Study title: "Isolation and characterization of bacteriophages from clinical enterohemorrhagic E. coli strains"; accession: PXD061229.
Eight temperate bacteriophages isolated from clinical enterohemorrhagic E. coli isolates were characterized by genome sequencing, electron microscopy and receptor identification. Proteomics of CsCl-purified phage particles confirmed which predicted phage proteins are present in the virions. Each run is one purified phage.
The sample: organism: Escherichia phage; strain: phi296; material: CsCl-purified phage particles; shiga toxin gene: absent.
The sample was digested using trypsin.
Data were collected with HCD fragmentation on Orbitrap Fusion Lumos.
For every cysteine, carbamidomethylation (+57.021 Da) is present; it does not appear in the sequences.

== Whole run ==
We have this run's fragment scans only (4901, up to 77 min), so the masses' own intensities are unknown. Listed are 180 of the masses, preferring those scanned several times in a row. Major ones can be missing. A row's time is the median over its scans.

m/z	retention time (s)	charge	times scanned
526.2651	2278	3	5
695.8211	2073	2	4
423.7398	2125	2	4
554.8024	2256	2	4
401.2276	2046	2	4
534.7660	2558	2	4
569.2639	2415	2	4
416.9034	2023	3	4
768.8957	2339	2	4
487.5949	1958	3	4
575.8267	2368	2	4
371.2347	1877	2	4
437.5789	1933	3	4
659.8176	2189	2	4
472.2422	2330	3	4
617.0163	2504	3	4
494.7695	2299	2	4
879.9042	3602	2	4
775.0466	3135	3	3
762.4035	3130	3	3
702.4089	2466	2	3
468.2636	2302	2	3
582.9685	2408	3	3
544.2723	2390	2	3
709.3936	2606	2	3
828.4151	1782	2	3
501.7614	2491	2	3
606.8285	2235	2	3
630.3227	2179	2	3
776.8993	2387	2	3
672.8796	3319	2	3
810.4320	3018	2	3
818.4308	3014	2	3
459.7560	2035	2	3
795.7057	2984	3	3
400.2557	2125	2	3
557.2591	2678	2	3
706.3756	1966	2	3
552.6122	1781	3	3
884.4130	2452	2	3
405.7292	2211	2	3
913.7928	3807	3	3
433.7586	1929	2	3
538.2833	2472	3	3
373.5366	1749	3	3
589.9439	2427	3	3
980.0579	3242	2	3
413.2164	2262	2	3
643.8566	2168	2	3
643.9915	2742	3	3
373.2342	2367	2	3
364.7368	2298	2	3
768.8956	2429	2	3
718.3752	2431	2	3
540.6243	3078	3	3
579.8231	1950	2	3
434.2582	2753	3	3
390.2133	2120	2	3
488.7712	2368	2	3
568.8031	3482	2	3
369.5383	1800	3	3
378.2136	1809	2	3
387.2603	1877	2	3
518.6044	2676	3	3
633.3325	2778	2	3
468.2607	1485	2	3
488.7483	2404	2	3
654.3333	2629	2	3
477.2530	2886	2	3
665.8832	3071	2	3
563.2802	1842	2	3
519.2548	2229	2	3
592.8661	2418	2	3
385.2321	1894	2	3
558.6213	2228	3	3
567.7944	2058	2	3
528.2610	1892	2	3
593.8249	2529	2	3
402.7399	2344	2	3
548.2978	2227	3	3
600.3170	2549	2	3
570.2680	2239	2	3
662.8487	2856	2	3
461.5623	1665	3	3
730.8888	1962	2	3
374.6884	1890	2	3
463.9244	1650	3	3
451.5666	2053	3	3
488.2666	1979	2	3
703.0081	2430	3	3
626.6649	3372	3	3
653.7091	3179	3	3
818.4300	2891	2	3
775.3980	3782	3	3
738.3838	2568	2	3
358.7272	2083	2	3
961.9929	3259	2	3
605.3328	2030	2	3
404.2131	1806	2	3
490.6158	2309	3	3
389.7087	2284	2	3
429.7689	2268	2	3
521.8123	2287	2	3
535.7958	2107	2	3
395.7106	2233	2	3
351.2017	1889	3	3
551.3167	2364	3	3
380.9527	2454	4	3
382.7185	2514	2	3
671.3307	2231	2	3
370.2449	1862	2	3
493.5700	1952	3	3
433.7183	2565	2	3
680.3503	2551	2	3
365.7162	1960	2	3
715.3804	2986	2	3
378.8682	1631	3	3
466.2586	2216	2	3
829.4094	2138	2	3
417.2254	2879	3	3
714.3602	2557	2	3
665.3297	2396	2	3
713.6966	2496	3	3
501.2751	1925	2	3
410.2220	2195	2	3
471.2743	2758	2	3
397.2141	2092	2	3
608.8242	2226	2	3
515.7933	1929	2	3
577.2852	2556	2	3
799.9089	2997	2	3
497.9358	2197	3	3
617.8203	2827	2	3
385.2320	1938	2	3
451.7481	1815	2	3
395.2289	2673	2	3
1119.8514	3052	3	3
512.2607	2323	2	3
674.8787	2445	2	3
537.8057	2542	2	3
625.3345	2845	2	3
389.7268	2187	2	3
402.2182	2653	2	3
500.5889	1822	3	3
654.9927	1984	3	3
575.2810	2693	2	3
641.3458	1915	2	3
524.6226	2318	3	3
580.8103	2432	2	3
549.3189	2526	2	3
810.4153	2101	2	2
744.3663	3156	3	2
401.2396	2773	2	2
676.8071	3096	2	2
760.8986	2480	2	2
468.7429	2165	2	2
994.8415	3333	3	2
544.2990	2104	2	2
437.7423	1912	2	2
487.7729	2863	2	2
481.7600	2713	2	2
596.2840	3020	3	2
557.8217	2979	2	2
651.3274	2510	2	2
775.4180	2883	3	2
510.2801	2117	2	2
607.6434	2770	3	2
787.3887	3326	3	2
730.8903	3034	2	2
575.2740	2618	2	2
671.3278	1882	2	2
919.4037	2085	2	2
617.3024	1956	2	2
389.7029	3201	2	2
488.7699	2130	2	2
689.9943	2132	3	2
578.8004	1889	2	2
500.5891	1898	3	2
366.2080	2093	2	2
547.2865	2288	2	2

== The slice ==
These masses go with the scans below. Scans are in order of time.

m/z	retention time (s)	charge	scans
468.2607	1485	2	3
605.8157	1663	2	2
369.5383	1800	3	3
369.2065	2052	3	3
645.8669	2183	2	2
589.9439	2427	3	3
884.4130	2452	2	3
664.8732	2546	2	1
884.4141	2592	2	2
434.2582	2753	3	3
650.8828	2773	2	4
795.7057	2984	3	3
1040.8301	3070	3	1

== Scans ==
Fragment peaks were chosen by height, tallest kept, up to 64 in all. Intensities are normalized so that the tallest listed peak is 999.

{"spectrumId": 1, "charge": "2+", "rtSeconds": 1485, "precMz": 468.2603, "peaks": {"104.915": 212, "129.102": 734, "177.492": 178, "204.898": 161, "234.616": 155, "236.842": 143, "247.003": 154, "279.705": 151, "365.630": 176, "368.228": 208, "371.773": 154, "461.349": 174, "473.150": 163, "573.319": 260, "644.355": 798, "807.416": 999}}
Peptide: KYAGMPIR
Posterior probability: 0.90
Explained peaks: 807.416 -> y7, 644.355 -> y6, 573.319 -> y5, 368.228 -> y3-NH3

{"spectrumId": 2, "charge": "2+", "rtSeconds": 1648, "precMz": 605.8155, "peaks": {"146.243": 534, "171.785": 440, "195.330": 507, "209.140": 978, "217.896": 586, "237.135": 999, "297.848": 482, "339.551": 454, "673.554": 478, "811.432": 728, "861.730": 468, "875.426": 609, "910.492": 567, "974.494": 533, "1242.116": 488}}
Peptide: HVVPM[Oxidation]DVIER
Posterior probability: 0.60
Explained peaks: 237.135 -> b2, 209.140 -> a2, 811.432 -> y7-CH4SO, 875.426 -> y7, 974.494 -> y8

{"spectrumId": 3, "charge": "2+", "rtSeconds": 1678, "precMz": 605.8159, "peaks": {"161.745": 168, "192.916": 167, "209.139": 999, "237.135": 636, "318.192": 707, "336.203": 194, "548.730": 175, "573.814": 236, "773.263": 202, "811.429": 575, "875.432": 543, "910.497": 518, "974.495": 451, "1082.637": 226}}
Peptide: HVVPM[Oxidation]DVIER
Posterior probability: 0.60
Explained peaks: 209.139 -> a2, 318.192 -> b3-H2O, 237.135 -> b2, 811.429 -> y7-CH4SO, 875.432 -> y7, 910.497 -> y8-CH4SO, 974.495 -> y8, 573.814 -> precursor-CH4SO^2, 336.203 -> b3

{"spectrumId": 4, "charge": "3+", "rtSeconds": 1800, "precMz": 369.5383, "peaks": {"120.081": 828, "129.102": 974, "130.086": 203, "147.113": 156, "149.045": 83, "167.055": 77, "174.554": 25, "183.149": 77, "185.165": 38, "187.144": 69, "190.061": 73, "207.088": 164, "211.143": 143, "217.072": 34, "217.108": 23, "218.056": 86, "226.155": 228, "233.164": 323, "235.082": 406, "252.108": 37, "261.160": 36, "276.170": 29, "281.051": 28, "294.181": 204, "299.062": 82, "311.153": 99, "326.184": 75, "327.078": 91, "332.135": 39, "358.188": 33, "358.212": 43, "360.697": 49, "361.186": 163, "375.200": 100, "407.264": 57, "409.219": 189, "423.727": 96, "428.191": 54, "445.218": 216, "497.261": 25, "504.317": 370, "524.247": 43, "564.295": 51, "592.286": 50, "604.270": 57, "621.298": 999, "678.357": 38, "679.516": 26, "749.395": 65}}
Peptide: LFPKPDYAR
Posterior probability: 0.95
Explained peaks: 621.298 -> y5, 120.081 -> F immonium, 233.164 -> a2, 409.219 -> y3, 375.200 -> y6^2, 311.153 -> y5^2, 423.727 -> y7^2, 749.395 -> y6, 604.270 -> y5-NH3, 358.212 -> b3, 524.247 -> y4, 261.160 -> b2, 497.261 -> y8^2

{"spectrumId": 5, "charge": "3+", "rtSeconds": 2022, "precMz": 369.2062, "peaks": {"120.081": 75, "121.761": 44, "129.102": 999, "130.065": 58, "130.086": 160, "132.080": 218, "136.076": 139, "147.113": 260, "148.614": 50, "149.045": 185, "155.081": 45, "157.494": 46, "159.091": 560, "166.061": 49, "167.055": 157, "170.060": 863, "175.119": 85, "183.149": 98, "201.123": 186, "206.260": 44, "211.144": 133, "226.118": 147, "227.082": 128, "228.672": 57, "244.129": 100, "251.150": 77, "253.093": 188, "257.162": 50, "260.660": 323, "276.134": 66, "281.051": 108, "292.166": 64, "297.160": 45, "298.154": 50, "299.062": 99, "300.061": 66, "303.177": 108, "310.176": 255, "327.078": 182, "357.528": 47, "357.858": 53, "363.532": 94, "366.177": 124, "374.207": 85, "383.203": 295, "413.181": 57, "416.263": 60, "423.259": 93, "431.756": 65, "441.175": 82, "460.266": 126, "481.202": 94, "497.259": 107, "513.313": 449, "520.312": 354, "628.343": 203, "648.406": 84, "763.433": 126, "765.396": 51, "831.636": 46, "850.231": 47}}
Peptide: WGVDKPLYK
Posterior probability: 0.99
Explained peaks: 129.102 -> y1-H2O, 159.091 -> W immonium, 520.312 -> y4, 260.660 -> y4^2, 147.113 -> y1, 310.176 -> y2, 130.086 -> y1-NH3, 136.076 -> Y immonium, 460.266 -> y8^2, 763.433 -> y6, 363.532 -> precursor-NH3^3, 423.259 -> y3, 374.207 -> internal-PLY, 648.406 -> y5, 431.756 -> y7^2, 292.166 -> y2-H2O

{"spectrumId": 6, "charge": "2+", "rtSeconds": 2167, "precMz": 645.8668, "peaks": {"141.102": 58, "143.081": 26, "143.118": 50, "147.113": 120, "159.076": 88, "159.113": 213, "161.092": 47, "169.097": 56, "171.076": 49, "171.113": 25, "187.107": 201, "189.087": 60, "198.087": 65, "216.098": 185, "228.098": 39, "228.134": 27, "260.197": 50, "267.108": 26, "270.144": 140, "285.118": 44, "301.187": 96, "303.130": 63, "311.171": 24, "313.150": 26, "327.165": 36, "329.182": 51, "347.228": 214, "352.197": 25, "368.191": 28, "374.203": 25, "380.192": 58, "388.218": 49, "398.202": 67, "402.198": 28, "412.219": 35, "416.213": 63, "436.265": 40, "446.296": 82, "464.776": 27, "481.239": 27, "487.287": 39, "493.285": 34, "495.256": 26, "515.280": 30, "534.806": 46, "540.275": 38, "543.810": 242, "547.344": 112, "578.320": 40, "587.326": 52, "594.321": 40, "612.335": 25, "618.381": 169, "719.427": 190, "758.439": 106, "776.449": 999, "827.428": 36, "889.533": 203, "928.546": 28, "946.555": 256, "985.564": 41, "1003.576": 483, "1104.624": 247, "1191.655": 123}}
Peptide: VSTGGLGTATVSIK
Posterior probability: 0.99
Explained peaks: 776.449 -> y8, 1003.576 -> y11, 946.555 -> y10, 1104.624 -> y12, 543.810 -> y12-H2O^2, 347.228 -> y3, 159.113 -> a2, 889.533 -> y9, 187.107 -> b2, 719.427 -> y7, 216.098 -> internal-TGG, 618.381 -> y6, 270.144 -> b3-H2O, 1191.655 -> y13, 147.113 -> y1, 547.344 -> y5, 758.439 -> y8-H2O, 159.076 -> internal-TG, 446.296 -> y4, 198.087 -> internal-TGG-H2O, 303.130 -> internal-STGG, 189.087 -> internal-ST, 169.097 -> b2-H2O, 587.326 -> y13-H2O^2, 329.182 -> internal-TGGL, 143.118 -> internal-GL-CO, 260.197 -> y2, 171.076 -> internal-ST-H2O, 161.092 -> internal-ST-CO, 985.564 -> y11-H2O, 436.265 -> y9-H2O^2, 487.287 -> a6, 327.165 -> b4-H2O, 827.428 -> b10-H2O, 493.285 -> y11-H2O^2, 515.280 -> b6, 928.546 -> y10-H2O, 402.198 -> b5, 228.134 -> internal-GGL, 464.776 -> y10-H2O^2, 171.113 -> internal-GL, 374.203 -> a5

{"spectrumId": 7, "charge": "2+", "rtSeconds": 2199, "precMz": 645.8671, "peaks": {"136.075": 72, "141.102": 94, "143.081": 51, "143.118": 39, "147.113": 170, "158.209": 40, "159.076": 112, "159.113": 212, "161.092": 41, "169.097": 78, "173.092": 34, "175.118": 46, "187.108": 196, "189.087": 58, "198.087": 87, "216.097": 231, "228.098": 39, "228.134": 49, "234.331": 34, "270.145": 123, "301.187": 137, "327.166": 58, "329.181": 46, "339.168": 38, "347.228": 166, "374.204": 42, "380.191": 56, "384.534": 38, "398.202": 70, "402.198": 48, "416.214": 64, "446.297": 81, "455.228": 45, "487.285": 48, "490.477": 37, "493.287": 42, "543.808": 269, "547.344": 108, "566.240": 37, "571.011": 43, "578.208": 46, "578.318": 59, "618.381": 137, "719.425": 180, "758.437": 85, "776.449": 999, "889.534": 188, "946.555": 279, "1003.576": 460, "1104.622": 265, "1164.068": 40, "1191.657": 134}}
The same precursor as scan 6. Shared peaks include that scan's y6, y7, y8, y9, y10, y11, y12 and y13.
Peptide: VSTGGLGTATVSIK
Posterior probability: 0.99
Explained peaks: 776.449 -> y8, 1003.576 -> y11, 946.555 -> y10, 543.808 -> y12-H2O^2, 1104.622 -> y12, 216.097 -> internal-TGG, 159.113 -> a2, 187.108 -> b2, 889.534 -> y9, 719.425 -> y7, 147.113 -> y1, 347.228 -> y3, 618.381 -> y6, 1191.657 -> y13, 270.145 -> b3-H2O, 159.076 -> internal-TG, 547.344 -> y5, 198.087 -> internal-TGG-H2O, 758.437 -> y8-H2O, 446.297 -> y4, 169.097 -> b2-H2O, 189.087 -> internal-ST, 327.166 -> b4-H2O, 228.134 -> internal-GGL, 402.198 -> b5, 329.181 -> internal-TGGL, 374.204 -> a5, 493.287 -> y11-H2O^2, 161.092 -> internal-ST-CO, 173.092 -> internal-TA

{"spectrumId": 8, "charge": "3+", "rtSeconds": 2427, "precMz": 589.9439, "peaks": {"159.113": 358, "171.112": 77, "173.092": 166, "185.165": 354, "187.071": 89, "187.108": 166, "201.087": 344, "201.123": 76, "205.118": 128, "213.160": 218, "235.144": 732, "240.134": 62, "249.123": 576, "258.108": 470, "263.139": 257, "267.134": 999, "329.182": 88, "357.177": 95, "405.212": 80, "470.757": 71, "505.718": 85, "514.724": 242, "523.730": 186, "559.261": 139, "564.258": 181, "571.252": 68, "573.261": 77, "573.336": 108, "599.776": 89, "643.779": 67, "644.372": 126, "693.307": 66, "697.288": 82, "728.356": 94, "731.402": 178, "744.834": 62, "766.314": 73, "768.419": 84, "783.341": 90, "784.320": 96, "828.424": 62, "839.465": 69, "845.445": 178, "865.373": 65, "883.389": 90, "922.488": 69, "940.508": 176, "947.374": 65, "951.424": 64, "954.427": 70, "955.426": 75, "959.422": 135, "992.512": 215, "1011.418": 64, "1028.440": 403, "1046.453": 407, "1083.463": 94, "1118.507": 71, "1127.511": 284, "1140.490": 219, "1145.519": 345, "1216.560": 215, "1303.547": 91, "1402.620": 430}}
Peptide: VYTGTHGNESVAEGVFT
Posterior probability: 0.90
Explained peaks: 267.134 -> y2, 235.144 -> a2, 249.123 -> y2-H2O, 258.108 -> internal-AEG, 1402.620 -> b14, 1046.453 -> b10, 1028.440 -> b10-H2O, 159.113 -> internal-SV-CO, 1145.519 -> b11, 201.087 -> internal-AE, 1127.511 -> b11-H2O, 263.139 -> b2, 514.724 -> b10-H2O^2, 1216.560 -> b12, 523.730 -> b10^2, 564.258 -> b11-H2O^2, 173.092 -> internal-AE-CO, 187.108 -> internal-SV, 959.422 -> b9, 357.177 -> internal-VAEG, 187.071 -> internal-EG, 599.776 -> b12-H2O^2, 405.212 -> y4-H2O, 573.261 -> b11^2, 171.112 -> internal-VA, 693.307 -> b14-NH3^2, 744.834 -> y15-NH3^2

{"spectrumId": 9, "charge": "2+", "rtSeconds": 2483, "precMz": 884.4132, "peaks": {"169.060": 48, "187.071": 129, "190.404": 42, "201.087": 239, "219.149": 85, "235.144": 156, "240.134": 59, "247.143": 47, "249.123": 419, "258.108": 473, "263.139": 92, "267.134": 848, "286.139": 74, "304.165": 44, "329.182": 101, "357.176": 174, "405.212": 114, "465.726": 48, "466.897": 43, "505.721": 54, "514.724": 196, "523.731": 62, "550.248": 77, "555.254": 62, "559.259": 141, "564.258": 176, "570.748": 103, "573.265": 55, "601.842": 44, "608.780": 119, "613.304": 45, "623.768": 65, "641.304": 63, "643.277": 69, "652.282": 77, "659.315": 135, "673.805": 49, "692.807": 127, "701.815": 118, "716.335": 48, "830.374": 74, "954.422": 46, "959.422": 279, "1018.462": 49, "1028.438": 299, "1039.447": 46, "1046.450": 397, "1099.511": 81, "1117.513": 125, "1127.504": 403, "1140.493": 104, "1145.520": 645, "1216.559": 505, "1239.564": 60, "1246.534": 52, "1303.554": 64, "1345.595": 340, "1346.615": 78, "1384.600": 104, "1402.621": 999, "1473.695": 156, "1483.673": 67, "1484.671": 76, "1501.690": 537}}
The same neutral mass as scan 8, in a different charge state. Recurring here: that scan's b9, b10, b10^2, b11, b11^2, b12, b14 and y2.
Peptide: VYTGTHGNESVAEGVFT
Posterior probability: 0.99
Explained peaks: 1402.621 -> b14, 267.134 -> y2, 1145.520 -> b11, 1501.690 -> b15, 1216.559 -> b12, 258.108 -> internal-AEG, 249.123 -> y2-H2O, 1127.504 -> b11-H2O, 1046.450 -> b10, 1345.595 -> b13, 1028.438 -> b10-H2O, 959.422 -> b9, 201.087 -> internal-AE, 514.724 -> b10-H2O^2, 564.258 -> b11-H2O^2, 357.176 -> internal-VAEG, 1473.695 -> a15, 235.144 -> a2, 659.315 -> b6, 187.071 -> internal-EG, 692.807 -> b14-H2O^2, 608.780 -> b12^2, 701.815 -> b14^2, 405.212 -> y4-H2O, 1384.600 -> b14-H2O, 263.139 -> b2, 219.149 -> internal-VF-CO, 1484.671 -> b15-NH3, 830.374 -> b8, 286.139 -> internal-EGV, 1483.673 -> b15-H2O, 641.304 -> b6-H2O, 523.731 -> b10^2, 573.265 -> b11^2, 1018.462 -> a10, 169.060 -> internal-EG-H2O, 716.335 -> b7, 247.143 -> internal-VF, 304.165 -> internal-GVF

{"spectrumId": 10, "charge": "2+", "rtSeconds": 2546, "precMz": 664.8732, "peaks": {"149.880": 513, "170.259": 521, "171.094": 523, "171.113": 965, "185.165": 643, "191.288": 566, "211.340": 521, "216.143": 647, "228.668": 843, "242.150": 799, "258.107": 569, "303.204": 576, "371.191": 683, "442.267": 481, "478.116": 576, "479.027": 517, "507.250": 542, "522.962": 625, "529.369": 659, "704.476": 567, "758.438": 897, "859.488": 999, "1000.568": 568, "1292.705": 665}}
Peptide: IGAEVTGGDILVGK
Posterior probability: 0.99
Explained peaks: 859.488 -> y9, 171.113 -> b2, 758.438 -> y8, 242.150 -> b3, 371.191 -> b4, 529.369 -> y5, 303.204 -> y3, 258.107 -> internal-GAE

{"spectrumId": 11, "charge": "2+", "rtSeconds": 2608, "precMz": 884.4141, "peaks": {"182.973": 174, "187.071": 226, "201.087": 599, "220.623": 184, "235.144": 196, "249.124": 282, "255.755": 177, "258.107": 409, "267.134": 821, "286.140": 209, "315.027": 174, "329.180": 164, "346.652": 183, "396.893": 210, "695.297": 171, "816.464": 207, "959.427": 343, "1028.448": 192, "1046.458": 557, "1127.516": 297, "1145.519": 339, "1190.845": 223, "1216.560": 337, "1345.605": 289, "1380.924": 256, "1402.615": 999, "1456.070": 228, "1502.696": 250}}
The same precursor as scan 9, but 2 min later. Shared peaks include that scan's b9, b10, b11, b12, b13, b14 and y2.
Peptide: VYTGTHGNESVAEGVFT
Posterior probability: 0.90
Explained peaks: 1402.615 -> b14, 267.134 -> y2, 201.087 -> internal-AE, 1046.458 -> b10, 258.107 -> internal-AEG, 959.427 -> b9, 1145.519 -> b11, 1216.560 -> b12, 1127.516 -> b11-H2O, 1345.605 -> b13, 249.124 -> y2-H2O, 187.071 -> internal-EG, 286.140 -> internal-EGV, 235.144 -> a2, 1028.448 -> b10-H2O

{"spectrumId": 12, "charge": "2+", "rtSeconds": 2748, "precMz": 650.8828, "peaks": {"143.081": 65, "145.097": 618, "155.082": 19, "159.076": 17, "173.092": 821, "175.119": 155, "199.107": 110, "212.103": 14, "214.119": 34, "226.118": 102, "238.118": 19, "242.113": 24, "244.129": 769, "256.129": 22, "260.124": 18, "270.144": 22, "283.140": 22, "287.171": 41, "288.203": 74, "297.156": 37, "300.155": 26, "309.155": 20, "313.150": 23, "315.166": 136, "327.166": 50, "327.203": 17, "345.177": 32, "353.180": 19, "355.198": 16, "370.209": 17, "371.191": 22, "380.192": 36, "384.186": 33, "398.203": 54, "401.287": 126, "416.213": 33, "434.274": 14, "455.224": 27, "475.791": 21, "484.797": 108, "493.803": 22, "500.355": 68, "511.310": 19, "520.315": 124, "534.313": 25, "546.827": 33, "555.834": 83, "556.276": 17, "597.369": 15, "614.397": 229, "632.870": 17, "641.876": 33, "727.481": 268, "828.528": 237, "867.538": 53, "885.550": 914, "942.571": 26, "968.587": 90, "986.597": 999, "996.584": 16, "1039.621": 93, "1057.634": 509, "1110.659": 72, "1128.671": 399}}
Peptide: TAAATGTLNVLLR
Posterior probability: 0.99
Explained peaks: 986.597 -> y9, 885.550 -> y8, 173.092 -> b2, 244.129 -> b3, 145.097 -> a2, 1057.634 -> y10, 1128.671 -> y11, 727.481 -> y6, 828.528 -> y7, 614.397 -> y5, 175.119 -> y1, 315.166 -> b4, 401.287 -> y3, 520.315 -> y10-H2O^2, 484.797 -> y9-H2O^2, 226.118 -> b3-H2O, 1039.621 -> y10-H2O, 968.587 -> y9-H2O, 555.834 -> y11-H2O^2, 288.203 -> y2, 1110.659 -> y11-H2O, 500.355 -> y4, 143.081 -> internal-AA, 398.203 -> b5-H2O, 867.538 -> y8-H2O, 287.171 -> a4, 297.156 -> b4-H2O, 214.119 -> internal-NV, 416.213 -> b5, 641.876 -> precursor-H2O^2, 455.224 -> b6-H2O, 242.113 -> internal-TGT-H2O, 493.803 -> y9^2, 155.082 -> b2-H2O, 260.124 -> internal-TGT, 159.076 -> internal-TG, 556.276 -> b7-H2O, 327.203 -> internal-LNV, 597.369 -> y5-NH3, 434.274 -> y8-H2O^2

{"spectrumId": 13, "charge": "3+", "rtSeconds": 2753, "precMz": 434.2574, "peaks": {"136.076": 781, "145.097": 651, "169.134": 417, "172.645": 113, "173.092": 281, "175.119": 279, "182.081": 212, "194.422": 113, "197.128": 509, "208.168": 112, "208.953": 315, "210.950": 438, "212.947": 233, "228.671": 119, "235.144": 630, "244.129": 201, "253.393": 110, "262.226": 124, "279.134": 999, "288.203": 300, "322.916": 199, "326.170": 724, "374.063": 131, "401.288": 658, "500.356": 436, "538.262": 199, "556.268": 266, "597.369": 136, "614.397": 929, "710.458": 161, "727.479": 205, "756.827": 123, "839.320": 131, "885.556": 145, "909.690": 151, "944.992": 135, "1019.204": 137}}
Same neutral mass as scan 12, in a different charge state and at about the same time. Shared peaks include that scan's b3, y1, y2, y3, y4, y5, y6 and y8.
Peptide: TAAATGTLNVLLR
Posterior probability: 0.99
Explained peaks: 614.397 -> y5, 401.288 -> y3, 145.097 -> a2, 500.356 -> y4, 288.203 -> y2, 173.092 -> b2, 175.119 -> y1, 556.268 -> b7-H2O, 727.479 -> y6, 244.129 -> b3, 710.458 -> y6-NH3, 885.556 -> y8, 597.369 -> y5-NH3

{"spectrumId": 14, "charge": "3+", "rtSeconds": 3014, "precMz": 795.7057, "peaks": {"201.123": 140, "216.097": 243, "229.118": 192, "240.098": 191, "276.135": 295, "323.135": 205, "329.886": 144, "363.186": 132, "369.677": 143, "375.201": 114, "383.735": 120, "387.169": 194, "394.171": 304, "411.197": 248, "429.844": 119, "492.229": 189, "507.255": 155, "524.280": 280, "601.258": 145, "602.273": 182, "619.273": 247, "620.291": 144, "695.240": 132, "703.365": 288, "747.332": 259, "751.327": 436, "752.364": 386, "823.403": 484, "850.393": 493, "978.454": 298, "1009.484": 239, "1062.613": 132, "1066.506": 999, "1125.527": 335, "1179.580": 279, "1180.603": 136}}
Peptide: VEQDFQVASQQFQVMQESEK
Posterior probability: 0.99
Explained peaks: 850.393 -> y7, 751.327 -> y6, 1125.527 -> y9, 978.454 -> y8, 747.332 -> b6, 619.273 -> b5, 229.118 -> b2, 492.229 -> y4, 602.273 -> y5-H2O, 601.258 -> b5-H2O, 620.291 -> y5, 201.123 -> a2, 363.186 -> y3, 375.201 -> internal-FQV

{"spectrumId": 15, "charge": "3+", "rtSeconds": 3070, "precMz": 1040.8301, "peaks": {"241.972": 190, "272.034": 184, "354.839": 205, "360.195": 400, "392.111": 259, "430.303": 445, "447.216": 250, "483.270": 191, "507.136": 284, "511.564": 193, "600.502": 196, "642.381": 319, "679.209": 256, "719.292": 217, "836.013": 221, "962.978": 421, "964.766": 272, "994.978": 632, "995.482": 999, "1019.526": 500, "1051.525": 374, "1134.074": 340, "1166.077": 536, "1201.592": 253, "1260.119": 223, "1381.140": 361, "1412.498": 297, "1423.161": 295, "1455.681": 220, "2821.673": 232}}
Peptide: VIM[Oxidation]DEDATQLSDNDLM[Oxidation]EQIERPDGIIK
Posterior probability: 0.45
Alternative assignments: VIM[Oxidation]DEDATQLSDNDLM[Oxidation]EQLERPDGIIK (0.45)
Mass alone cannot separate the I and L versions.
Explained peaks under the best match: 995.482 -> y17^2+i, 994.978 -> y17^2, 1166.077 -> y20^2, 1019.526 -> y18-CH4SO^2, 430.303 -> y4, 962.978 -> y17-CH4SO^2, 360.195 -> b3, 1051.525 -> y18^2, 1381.140 -> y24^2, 1134.074 -> y20-CH4SO^2, 642.381 -> y6, 507.136 -> internal-M[Oxidation]DED, 392.111 -> internal-M[Oxidation]DE, 1201.592 -> y21^2, 719.292 -> b6

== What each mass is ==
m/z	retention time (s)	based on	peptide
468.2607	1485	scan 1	KYAGMPIR
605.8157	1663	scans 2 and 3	HVVPM[Oxidation]DVIER (uncertain)
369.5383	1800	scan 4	LFPKPDYAR
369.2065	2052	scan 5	WGVDKPLYK
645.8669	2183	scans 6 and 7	VSTGGLGTATVSIK
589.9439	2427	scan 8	VYTGTHGNESVAEGVFT
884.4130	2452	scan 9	VYTGTHGNESVAEGVFT
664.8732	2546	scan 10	IGAEVTGGDILVGK
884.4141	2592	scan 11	VYTGTHGNESVAEGVFT
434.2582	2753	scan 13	TAAATGTLNVLLR
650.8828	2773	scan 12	TAAATGTLNVLLR
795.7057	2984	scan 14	VEQDFQVASQQFQVMQESEK
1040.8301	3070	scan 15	VIM[Oxidation]DEDATQLSDNDLM[Oxidation]EQIERPDGIIK (I or L uncertain)